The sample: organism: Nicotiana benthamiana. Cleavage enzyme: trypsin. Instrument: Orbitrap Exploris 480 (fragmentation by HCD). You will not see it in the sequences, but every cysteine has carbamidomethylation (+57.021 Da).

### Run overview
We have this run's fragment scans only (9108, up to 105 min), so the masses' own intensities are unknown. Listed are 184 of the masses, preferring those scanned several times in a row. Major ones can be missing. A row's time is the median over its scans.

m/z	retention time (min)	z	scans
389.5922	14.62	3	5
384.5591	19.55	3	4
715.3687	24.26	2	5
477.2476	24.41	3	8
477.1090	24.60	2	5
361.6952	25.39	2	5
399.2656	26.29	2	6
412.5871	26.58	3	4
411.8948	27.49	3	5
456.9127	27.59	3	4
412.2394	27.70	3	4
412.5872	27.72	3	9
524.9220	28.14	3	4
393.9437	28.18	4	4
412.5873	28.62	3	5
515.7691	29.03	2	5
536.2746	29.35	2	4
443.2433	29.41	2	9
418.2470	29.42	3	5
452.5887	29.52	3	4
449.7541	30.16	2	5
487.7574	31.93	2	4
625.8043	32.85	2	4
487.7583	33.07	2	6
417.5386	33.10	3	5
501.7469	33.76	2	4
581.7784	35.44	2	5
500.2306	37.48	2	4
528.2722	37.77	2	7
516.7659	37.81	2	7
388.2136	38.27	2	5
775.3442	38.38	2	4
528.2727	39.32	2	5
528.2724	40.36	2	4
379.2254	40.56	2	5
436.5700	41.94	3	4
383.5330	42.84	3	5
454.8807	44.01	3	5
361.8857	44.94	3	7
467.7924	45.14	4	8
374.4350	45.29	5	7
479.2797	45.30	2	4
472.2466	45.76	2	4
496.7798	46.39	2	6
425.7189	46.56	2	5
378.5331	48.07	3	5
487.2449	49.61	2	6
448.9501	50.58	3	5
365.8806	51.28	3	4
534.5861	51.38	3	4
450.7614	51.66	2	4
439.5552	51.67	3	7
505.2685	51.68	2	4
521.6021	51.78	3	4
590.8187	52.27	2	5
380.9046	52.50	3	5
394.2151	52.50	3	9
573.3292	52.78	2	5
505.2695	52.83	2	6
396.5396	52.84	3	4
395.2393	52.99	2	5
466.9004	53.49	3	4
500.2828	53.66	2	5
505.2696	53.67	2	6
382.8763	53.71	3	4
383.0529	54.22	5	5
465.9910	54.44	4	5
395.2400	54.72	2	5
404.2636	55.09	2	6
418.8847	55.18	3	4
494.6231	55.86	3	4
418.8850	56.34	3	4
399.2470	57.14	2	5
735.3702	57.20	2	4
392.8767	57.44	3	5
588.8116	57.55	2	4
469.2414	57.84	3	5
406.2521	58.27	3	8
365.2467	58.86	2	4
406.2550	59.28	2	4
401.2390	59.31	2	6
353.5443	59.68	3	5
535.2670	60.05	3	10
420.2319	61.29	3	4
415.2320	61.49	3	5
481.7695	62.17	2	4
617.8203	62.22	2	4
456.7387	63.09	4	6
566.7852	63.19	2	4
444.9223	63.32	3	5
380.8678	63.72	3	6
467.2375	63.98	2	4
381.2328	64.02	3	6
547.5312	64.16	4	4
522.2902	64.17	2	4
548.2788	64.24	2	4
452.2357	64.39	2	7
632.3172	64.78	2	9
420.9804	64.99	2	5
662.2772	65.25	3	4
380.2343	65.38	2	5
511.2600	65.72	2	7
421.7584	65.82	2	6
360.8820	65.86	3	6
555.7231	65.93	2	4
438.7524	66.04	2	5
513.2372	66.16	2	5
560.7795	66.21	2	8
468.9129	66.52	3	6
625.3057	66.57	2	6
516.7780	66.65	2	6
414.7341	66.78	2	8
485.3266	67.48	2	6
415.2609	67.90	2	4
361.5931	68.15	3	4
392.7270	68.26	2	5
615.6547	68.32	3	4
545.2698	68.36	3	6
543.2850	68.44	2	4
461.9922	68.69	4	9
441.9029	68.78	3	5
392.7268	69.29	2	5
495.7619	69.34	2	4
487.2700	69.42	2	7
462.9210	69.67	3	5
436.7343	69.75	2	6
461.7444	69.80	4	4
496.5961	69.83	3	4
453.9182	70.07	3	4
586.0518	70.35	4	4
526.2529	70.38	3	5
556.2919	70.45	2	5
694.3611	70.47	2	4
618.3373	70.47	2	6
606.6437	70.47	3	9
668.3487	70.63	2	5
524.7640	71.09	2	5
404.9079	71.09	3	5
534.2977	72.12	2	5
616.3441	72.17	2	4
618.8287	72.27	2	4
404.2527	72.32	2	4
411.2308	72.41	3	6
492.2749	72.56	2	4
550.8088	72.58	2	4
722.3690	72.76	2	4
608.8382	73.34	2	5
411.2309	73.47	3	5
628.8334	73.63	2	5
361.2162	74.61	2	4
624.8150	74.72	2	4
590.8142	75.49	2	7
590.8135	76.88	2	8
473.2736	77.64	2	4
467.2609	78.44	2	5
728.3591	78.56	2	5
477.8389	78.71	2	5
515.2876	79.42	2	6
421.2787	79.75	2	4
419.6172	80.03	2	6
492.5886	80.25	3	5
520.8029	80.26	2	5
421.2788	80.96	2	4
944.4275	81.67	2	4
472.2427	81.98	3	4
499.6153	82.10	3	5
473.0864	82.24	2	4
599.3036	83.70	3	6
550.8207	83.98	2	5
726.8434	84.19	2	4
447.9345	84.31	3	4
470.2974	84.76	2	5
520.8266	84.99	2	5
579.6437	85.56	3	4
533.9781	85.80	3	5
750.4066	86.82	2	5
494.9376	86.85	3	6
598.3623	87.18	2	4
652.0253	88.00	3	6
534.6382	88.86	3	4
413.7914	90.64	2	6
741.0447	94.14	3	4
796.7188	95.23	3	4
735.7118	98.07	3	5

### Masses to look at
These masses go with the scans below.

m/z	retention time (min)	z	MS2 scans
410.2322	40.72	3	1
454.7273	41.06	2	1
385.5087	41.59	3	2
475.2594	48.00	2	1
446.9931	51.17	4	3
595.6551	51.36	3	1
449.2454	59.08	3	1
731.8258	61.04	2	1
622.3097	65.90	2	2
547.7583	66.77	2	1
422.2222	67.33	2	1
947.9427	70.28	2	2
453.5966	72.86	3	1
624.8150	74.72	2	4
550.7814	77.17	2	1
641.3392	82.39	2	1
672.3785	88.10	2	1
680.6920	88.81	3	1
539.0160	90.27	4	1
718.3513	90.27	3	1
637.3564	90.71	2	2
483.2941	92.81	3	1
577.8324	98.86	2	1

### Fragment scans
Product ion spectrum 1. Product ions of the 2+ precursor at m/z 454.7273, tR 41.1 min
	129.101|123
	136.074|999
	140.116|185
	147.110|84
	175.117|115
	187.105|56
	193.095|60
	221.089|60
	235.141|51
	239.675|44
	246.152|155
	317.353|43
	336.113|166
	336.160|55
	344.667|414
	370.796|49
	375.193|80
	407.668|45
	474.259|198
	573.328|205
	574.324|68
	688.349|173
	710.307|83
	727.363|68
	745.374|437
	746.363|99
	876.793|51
What each peak is: y1 = 175.117, y2 = 246.152, y3 = 375.193, y4 = 474.259, y5 = 573.328, y6 = 688.349, y7 = 745.374, b2 = 221.089, b3 = 336.113, y7-H2O = 727.363, a2 = 193.095, immonium Y = 136.074
Interpretation: YGDVVEAR, 0.99

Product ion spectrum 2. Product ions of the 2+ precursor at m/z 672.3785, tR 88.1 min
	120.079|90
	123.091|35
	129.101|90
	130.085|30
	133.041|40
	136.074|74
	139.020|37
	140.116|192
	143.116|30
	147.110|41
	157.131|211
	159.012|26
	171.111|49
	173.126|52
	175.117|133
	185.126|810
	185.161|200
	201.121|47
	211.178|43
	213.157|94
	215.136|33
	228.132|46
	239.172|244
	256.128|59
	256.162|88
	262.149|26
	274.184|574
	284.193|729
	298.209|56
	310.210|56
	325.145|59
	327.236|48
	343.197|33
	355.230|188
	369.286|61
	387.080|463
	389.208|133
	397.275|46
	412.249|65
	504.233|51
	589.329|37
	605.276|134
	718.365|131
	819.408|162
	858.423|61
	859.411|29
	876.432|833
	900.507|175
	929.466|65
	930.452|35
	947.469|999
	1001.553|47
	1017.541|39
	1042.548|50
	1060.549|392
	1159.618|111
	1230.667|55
What each peak is: y1 = 175.117, y2 = 274.184, y3 = 389.208, y4 = 504.233, y5 = 605.276, y9 = 947.469, y10 = 1060.549, y11 = 1159.618, b2 = 185.126, b3 = 284.193, b4 = 397.275, y10-H2O = 1042.548, a2 = 157.131, AV-CO internal = 143.116, AV internal = 171.111, VT-CO internal = 173.126, VI-CO internal = 185.161, VT internal = 201.121, VI internal = 213.157
Interpretation: IAVIVGSVTDDVR, 0.99

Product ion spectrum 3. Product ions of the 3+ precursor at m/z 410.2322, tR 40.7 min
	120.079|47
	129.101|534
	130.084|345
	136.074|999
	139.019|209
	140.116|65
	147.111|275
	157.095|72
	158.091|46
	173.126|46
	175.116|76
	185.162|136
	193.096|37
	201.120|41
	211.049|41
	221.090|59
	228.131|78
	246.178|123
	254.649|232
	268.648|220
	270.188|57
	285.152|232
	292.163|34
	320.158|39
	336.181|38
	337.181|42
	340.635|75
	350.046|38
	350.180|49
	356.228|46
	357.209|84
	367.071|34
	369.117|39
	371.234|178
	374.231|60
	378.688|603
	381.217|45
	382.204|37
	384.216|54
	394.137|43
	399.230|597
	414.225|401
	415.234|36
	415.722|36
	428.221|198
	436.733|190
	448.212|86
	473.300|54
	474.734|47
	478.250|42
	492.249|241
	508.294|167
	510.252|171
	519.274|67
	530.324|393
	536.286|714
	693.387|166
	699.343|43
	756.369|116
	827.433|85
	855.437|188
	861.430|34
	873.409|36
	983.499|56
What each peak is: y1 = 147.111, y2 = 246.178, y3 = 374.231, y4 = 473.300, y5 = 530.324, y6 = 693.387, y7^2 = 415.722, b2 = 270.188, b3 = 399.230, b4 = 536.286, b4^2 = 268.648, b5 = 699.343, b5^2 = 350.180, b6 = 756.369, b6^2 = 378.688, b7 = 855.437, b7^2 = 428.221, b8 = 983.499, b8^2 = 492.249, y1-H2O = 129.101, y1-NH3 = 130.084, y3-NH3 = 357.209, b3-H2O = 381.217, b3-NH3 = 382.204, a3 = 371.234, a4 = 508.294, GV internal = 157.095, YG-CO internal = 193.096, YG internal = 221.090, VQ internal = 228.131, GVQ internal = 285.152, YGV internal = 320.158, GVQV internal = 384.216, YGVQ internal = 448.212, immonium Y = 136.074
Interpretation: RLEHYGVQVK, 0.99

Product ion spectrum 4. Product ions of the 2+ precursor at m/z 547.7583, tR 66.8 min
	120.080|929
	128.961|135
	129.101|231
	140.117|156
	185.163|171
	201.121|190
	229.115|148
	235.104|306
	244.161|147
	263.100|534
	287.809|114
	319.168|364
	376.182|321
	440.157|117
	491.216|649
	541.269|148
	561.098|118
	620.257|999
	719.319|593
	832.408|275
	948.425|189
What each peak is: y3 = 319.168, y5 = 491.216, y6 = 620.257, y7 = 719.319, y8 = 832.408, b2 = 263.100, b3 = 376.182, a2 = 235.104, DL-CO internal = 201.121, DL internal = 229.115, immonium F = 120.080
Interpretation: FDLVEGDGSR, 0.99

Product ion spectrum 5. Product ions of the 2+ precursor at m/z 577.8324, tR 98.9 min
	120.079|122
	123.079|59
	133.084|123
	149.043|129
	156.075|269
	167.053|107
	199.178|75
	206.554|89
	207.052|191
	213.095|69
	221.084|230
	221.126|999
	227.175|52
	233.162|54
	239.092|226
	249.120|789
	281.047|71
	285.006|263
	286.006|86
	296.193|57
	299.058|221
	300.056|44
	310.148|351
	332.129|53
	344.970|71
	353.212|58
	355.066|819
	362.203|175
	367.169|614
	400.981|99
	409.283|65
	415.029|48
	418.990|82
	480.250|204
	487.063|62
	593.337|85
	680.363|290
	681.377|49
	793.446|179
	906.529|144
What each peak is: y1 = 156.075, y2 = 213.095, y3 = 310.148, y4 = 367.169, y5 = 480.250, y6 = 593.337, y7 = 680.363, y8 = 793.446, y9 = 906.529, b2 = 249.120, b3 = 362.203, a2 = 221.126, LL-CO internal = 199.178, LL internal = 227.175, immonium F = 120.079
Interpretation: TFLLSLLGPGH, 0.99

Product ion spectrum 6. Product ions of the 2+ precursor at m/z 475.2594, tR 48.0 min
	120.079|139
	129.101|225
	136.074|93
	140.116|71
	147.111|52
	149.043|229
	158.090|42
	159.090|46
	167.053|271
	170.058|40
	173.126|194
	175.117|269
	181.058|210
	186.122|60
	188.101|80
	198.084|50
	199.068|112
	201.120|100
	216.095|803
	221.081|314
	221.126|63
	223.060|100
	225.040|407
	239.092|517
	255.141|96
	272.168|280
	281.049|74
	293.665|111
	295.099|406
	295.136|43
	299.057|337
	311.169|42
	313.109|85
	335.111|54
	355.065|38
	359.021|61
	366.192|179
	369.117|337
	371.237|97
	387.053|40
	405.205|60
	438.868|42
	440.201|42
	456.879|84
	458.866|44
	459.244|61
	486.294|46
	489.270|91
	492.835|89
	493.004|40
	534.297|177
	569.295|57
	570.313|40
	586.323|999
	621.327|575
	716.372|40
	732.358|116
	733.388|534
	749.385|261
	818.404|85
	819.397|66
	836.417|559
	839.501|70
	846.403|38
What each peak is: y1 = 175.117, y2 = 272.168, y3 = 371.237, y4 = 534.297, y5 = 621.327, y5^2 = 311.169, y6 = 749.385, y7 = 836.417, b2 = 201.120, y1-NH3 = 158.090, y2-NH3 = 255.141, y6-NH3 = 732.358, y6-H2O^2 = 366.192, y7-H2O = 818.404, y7-NH3 = 819.397, a2 = 173.126, immonium Y = 136.074
Interpretation: ISQSYVPR, 0.99

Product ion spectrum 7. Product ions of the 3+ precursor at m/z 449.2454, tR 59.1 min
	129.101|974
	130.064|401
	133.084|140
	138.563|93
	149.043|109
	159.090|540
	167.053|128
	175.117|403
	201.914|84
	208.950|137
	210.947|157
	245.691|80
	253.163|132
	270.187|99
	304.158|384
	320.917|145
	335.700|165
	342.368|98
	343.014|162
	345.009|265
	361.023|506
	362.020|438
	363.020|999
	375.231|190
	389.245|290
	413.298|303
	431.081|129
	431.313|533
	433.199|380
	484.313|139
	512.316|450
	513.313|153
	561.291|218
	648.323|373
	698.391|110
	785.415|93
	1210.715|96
What each peak is: y1 = 175.117, y2 = 304.158, y3 = 433.199, y4 = 561.291, y5 = 648.323, b2 = 270.187, b4 = 512.316, b5 = 698.391, b6 = 785.415, b2-NH3 = 253.163, immonium W = 159.090
Interpretation: LRIEWSKEER, 0.99

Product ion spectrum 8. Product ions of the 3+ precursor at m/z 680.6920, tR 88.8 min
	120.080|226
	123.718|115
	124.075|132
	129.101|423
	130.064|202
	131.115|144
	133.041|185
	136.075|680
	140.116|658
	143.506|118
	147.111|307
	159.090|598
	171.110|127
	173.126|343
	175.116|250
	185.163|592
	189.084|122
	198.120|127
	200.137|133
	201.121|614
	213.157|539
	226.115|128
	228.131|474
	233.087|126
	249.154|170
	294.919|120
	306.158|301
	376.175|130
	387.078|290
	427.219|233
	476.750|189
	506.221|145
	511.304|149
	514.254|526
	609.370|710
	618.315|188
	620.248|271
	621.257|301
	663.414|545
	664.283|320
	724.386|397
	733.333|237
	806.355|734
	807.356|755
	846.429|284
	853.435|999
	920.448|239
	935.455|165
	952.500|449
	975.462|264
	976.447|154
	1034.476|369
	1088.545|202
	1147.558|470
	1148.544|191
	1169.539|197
What each peak is: y1 = 147.111, y3 = 376.175, y5 = 618.315, y6 = 733.333, y7 = 846.429, y8 = 975.462, y9 = 1088.545, b4 = 514.254, b5^2 = 306.158, b6 = 724.386, b7 = 853.435, b7^2 = 427.219, b8 = 952.500, b8^2 = 476.750, y1-H2O = 129.101, b8-NH3 = 935.455
Interpretation: ERDIPIEVLELDNKNDK, 0.99

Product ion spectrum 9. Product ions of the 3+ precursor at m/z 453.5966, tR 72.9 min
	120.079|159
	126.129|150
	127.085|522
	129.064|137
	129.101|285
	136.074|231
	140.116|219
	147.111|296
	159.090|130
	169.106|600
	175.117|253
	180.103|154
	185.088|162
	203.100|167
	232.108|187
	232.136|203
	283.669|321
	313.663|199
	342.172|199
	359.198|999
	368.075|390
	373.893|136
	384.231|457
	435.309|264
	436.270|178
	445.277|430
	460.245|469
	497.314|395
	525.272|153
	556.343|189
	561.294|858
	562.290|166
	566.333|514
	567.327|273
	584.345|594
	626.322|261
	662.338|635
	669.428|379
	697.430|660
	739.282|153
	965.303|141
What each peak is: y1 = 175.117, y3 = 359.198, y3^2 = 180.103, y4 = 460.245, y5 = 561.294, y6 = 662.338, b3 = 384.231, b4 = 497.314, b5 = 584.345, b6 = 697.430, y3-NH3 = 342.172, b2-NH3^2 = 127.085, b5-H2O = 566.333, b5-H2O^2 = 283.669, PS internal = 185.088, TT internal = 203.100
Interpretation: RINLSLTTTPSR, 0.99

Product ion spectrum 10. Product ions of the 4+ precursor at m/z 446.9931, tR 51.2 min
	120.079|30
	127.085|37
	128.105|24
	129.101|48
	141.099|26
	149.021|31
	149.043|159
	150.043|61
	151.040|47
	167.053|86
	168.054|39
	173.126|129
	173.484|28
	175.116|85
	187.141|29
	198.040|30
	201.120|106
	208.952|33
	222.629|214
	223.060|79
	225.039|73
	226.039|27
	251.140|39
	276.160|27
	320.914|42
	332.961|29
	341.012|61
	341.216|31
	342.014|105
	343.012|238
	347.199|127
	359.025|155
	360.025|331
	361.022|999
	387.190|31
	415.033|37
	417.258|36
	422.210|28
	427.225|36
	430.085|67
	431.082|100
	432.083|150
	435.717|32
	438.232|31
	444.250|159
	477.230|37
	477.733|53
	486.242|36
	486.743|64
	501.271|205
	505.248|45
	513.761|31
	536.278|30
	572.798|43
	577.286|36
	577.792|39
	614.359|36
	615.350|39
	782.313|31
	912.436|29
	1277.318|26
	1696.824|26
What each peak is: y1 = 175.116, y2 = 276.160, y3 = 347.199, y4 = 444.250, y4^2 = 222.629, y5 = 501.271, y5^2 = 251.140, y6 = 614.359, b3 = 387.190, b7^2 = 435.717, b8^2 = 486.242, y4-NH3 = 427.225, b8-H2O^2 = 477.230, b10-H2O^2 = 577.286, b10-H2O^2+i = 577.792
Interpretation: TREPKEETVTLGPATR, 0.90

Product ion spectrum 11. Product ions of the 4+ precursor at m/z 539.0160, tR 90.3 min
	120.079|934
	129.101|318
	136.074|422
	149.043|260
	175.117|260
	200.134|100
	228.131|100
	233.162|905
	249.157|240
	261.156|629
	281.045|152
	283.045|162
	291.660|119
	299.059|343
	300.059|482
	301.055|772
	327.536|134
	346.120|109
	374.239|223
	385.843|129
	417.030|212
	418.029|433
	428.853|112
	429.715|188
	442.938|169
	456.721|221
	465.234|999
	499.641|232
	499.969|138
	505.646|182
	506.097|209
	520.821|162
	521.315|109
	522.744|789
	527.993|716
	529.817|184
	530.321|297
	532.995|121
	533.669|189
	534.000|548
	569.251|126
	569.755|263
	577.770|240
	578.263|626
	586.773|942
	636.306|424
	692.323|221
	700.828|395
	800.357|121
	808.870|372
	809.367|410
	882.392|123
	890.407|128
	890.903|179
What each peak is: y1 = 175.117, y4^2 = 291.660, y6^2 = 429.715, y7^2 = 465.234, y8^2 = 522.744, y9^2 = 586.773, y10^2 = 636.306, y11^2 = 700.828, y13^2 = 808.870, y14^2 = 890.407, b2 = 261.156, b3 = 374.239, y7-NH3^2 = 456.721, y9-H2O^2 = 577.770, y9-NH3^2 = 578.263, y11-NH3^2 = 692.323, y13-NH3^2 = 800.357, a2 = 233.162, VQ internal = 228.131, SEE internal = 346.120, immonium F = 120.079, immonium Y = 136.074, y13^2+i = 809.367, y14^2+i = 890.903
Interpretation: FIIYSEEVQDAFEHNRR, 0.99

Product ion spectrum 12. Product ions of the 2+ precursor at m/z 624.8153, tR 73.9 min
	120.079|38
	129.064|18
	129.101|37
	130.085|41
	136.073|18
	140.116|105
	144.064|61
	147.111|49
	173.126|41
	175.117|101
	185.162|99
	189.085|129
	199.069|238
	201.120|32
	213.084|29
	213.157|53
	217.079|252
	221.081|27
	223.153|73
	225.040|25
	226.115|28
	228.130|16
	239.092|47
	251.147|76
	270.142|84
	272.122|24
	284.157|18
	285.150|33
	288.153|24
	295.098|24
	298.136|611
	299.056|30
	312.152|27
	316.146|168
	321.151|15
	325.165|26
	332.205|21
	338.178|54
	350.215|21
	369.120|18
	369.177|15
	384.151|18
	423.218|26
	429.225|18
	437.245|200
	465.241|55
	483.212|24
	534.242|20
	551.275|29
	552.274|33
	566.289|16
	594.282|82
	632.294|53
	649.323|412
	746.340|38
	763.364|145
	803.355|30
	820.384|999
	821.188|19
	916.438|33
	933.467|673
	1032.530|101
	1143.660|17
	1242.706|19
What each peak is: y1 = 175.117, y2 = 338.178, y3 = 437.245, y4 = 552.274, y5 = 649.323, y5^2 = 325.165, y6 = 763.364, y7 = 820.384, y8 = 933.467, y9 = 1032.530, b2 = 217.079, b3 = 316.146, b4 = 429.225, y2-NH3 = 321.151, y5-NH3 = 632.294, y6-NH3 = 746.340, y7-NH3 = 803.355, y8-NH3 = 916.438, b2-H2O = 199.069, b3-H2O = 298.136, a2 = 189.085, a3 = 288.153, TV-CO internal = 173.126, VL-CO internal = 185.162, TV internal = 201.120, PD internal = 213.084, VL internal = 213.157, LGN internal = 285.150, PDV internal = 312.152, immonium Y = 136.073
Interpretation: DTVLGNPDVYR, 0.99

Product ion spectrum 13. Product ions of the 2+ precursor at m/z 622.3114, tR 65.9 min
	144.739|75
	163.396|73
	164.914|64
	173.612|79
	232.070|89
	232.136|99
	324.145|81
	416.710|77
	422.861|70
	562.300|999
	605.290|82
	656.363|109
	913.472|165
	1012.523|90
What each peak is: y2 = 232.136, y6 = 656.363, y9 = 913.472, y10 = 1012.523, b2 = 232.070
Interpretation: ACVDAAPVIDGR, 0.90

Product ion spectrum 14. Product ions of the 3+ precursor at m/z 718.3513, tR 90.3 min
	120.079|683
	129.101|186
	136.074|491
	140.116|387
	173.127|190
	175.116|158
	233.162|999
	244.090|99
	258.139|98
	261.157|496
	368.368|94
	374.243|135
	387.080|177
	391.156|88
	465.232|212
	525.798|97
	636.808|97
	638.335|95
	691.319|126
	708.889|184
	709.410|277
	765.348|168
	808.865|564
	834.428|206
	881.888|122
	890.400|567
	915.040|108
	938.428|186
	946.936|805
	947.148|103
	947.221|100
Same neutral mass as scan 11, in a different charge state and at about the same time. The peaks in common include that scan's b2, b3, y1, y7^2, y13^2 and y14^2.
What each peak is: y1 = 175.116, y7^2 = 465.232, y12^2 = 765.348, y13^2 = 808.865, y14^2 = 890.400, y15^2 = 946.936, b2 = 261.157, b3 = 374.243, y14-NH3^2 = 881.888, y15-NH3^2 = 938.428, a2 = 233.162, QD internal = 244.090, immonium F = 120.079, immonium Y = 136.074
Interpretation: FIIYSEEVQDAFEHNRR, 0.90

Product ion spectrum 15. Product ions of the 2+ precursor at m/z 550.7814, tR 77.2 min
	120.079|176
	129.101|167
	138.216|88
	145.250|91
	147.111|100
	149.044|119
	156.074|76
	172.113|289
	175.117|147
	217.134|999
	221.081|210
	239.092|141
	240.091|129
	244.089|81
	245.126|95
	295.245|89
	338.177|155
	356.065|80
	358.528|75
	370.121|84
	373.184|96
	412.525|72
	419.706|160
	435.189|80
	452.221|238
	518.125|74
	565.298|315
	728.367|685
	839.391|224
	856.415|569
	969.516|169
What each peak is: y1 = 175.117, y2 = 338.177, y3 = 452.221, y4 = 565.298, y5 = 728.367, y6 = 856.415, y7 = 969.516, b2 = 245.126, b3 = 373.184, y3-NH3 = 435.189, y6-NH3 = 839.391, a2 = 217.134
Interpretation: MLQYINYR, 0.99

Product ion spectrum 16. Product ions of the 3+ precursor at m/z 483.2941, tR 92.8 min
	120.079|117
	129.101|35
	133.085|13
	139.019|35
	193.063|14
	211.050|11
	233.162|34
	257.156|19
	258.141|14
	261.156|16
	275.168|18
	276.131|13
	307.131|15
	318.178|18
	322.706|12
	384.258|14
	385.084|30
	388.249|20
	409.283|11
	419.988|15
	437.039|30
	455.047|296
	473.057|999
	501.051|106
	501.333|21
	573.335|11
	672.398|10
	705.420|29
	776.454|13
What each peak is: y2 = 275.168, y3 = 388.249, y4 = 501.333, y6 = 705.420, y7 = 776.454, b2 = 261.156, b5 = 573.335, b6 = 672.398, y1-H2O = 129.101, y2-H2O = 257.156, y2-NH3 = 258.141, a2 = 233.162, immonium F = 120.079
Interpretation: FLKPSVAGFLLQK, 0.99

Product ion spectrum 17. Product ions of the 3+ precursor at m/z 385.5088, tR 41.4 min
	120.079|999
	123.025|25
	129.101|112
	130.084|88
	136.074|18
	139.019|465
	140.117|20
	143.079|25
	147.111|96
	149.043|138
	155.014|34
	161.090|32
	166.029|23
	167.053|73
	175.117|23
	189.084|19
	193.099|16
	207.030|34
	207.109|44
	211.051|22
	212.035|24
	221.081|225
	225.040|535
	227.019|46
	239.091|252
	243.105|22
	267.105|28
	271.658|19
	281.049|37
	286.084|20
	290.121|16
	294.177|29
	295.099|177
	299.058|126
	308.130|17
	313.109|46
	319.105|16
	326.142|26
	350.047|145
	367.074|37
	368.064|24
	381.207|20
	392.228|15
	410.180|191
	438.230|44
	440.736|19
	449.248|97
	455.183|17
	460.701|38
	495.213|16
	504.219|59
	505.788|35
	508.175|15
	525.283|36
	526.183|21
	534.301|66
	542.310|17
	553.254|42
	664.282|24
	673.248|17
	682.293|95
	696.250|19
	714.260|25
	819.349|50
What each peak is: y1 = 147.111, y2 = 294.177, y3 = 381.207, y4 = 438.230, y5 = 553.254, y6 = 682.293, y7 = 819.349, y7^2 = 410.180, y8^2 = 460.701, y9^2 = 504.219, y1-H2O = 129.101, y1-NH3 = 130.084, y6-H2O = 664.282, y9-H2O^2 = 495.213, a2 = 207.109, STH-H2O internal = 308.130, STH internal = 326.142, STHE internal = 455.183, immonium F = 120.079
Interpretation: FSTHEDGSFK, 0.99

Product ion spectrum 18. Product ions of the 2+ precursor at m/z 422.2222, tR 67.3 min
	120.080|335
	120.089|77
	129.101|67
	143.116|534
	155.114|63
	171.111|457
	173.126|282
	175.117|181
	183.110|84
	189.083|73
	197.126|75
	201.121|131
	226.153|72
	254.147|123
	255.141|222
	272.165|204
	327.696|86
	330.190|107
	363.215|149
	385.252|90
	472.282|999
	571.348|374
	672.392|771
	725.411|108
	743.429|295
What each peak is: none
Interpretation: unassigned

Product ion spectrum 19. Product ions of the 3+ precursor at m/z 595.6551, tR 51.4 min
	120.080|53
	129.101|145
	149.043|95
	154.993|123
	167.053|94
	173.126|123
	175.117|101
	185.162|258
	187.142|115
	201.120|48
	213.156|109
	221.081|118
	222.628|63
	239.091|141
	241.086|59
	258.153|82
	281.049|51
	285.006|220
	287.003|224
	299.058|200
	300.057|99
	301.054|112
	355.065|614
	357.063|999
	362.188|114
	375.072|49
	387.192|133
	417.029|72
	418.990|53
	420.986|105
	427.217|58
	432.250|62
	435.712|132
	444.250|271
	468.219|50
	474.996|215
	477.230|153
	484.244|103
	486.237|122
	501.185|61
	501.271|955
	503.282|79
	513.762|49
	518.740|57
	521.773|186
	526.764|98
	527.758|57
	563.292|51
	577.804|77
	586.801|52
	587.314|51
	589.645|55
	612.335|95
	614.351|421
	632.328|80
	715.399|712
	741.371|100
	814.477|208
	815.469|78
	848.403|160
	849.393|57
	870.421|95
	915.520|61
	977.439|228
Same neutral mass as scan 10, at another charge and at about the same time. Shared peaks include that scan's b3, b7^2, b8^2, y1, y4, y4^2, y5 and y6.
What each peak is: y1 = 175.117, y4 = 444.250, y4^2 = 222.628, y5 = 501.271, y6 = 614.351, y7 = 715.399, y8 = 814.477, y9 = 915.520, b2 = 258.153, b3 = 387.192, b4 = 484.244, b5 = 612.335, b6 = 741.371, b7 = 870.421, b7^2 = 435.712, b8^2 = 486.237, b6-H2O^2 = 362.188, b8-H2O^2 = 477.230, b9-H2O^2 = 526.764, precursor-H2O^3 = 589.645, TV-CO internal = 173.126, TV internal = 201.120
Interpretation: TREPKEETVTLGPATR, 0.99

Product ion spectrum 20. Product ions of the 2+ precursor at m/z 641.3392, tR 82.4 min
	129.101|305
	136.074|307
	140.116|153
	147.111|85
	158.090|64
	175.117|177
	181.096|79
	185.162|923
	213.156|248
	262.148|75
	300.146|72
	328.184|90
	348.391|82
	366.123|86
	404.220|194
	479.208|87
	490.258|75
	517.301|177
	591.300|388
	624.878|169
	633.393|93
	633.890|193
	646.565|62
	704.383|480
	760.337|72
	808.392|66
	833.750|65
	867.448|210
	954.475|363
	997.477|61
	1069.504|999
What each peak is: y1 = 175.117, y2 = 262.148, y4 = 490.258, y5 = 591.300, y6 = 704.383, y7 = 867.448, y8 = 954.475, y9 = 1069.504, b2 = 213.156, b3 = 328.184, y1-NH3 = 158.090, a2 = 185.162, DSY internal = 366.123, DSYL internal = 479.208, immonium Y = 136.074
Interpretation: LVDSYLTEVSR, 0.99

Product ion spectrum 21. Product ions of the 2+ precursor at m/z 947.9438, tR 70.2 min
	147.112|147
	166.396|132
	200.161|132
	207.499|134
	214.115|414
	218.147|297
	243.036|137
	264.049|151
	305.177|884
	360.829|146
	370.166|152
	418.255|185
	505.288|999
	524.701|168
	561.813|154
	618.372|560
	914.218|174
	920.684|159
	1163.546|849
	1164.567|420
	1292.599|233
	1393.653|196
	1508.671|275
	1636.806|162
What each peak is: y1 = 147.112, y2 = 218.147, y3 = 305.177, y4 = 418.255, y5 = 505.288, y6 = 618.372, y11 = 1163.546, y12 = 1292.599, y13 = 1393.653, b2 = 214.115, b4-H2O = 370.166
Interpretation: VNSSNTEGDNCVISISAK, 0.90

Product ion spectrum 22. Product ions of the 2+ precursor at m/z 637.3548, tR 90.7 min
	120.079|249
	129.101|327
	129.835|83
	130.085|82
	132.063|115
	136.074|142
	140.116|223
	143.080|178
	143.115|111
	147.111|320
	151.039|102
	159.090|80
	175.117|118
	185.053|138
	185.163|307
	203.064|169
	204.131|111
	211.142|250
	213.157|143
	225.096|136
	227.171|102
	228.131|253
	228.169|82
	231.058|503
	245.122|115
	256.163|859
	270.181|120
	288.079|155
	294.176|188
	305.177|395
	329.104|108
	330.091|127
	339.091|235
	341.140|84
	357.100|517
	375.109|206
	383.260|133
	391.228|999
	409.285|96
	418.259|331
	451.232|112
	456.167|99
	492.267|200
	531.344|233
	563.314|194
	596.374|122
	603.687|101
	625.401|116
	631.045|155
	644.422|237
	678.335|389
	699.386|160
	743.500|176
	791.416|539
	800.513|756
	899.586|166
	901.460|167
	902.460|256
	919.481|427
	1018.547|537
What each peak is: y1 = 147.111, y2 = 204.131, y3 = 305.177, y4 = 418.259, y5 = 531.344, y6 = 644.422, y7 = 743.500, y8 = 800.513, y9 = 899.586, b2 = 231.058, b3 = 288.079, b4 = 375.109, y1-H2O = 129.101, y1-NH3 = 130.085, b4-H2O = 357.100, b5-H2O = 456.167, a2 = 203.064, VGV internal = 256.163, GVII internal = 383.260
Interpretation: DDGSVGVIILTGK, 0.99

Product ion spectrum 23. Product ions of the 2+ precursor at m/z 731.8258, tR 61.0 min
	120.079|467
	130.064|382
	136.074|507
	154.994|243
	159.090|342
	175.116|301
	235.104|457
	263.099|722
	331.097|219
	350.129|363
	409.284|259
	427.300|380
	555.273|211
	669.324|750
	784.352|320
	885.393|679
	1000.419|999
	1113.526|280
What each peak is: y1 = 175.116, y7 = 669.324, y8 = 784.352, y9 = 885.393, y10 = 1000.419, b2 = 263.099, b3 = 350.129, a2 = 235.104, immonium F = 120.079
Interpretation: FDSLDTDGGPGPER, 0.95; else FDSLDSEGGPGPER, 0.05
Different peptides fit this precursor.

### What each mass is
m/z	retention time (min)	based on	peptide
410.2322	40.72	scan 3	RLEHYGVQVK
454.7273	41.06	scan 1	YGDVVEAR
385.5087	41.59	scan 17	FSTHEDGSFK
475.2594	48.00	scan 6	ISQSYVPR
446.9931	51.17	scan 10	TREPKEETVTLGPATR
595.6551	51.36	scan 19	TREPKEETVTLGPATR
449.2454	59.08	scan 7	LRIEWSKEER
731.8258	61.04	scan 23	FDSLDTDGGPGPER
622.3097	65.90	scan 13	ACVDAAPVIDGR
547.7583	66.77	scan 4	FDLVEGDGSR
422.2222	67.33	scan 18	unknown
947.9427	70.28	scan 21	VNSSNTEGDNCVISISAK
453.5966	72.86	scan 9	RINLSLTTTPSR
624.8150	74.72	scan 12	DTVLGNPDVYR
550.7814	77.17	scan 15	MLQYINYR
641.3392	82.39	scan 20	LVDSYLTEVSR
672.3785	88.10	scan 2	IAVIVGSVTDDVR
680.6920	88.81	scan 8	ERDIPIEVLELDNKNDK
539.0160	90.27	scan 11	FIIYSEEVQDAFEHNRR
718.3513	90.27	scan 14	FIIYSEEVQDAFEHNRR
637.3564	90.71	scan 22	DDGSVGVIILTGK
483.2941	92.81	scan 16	FLKPSVAGFLLQK
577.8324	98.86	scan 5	TFLLSLLGPGH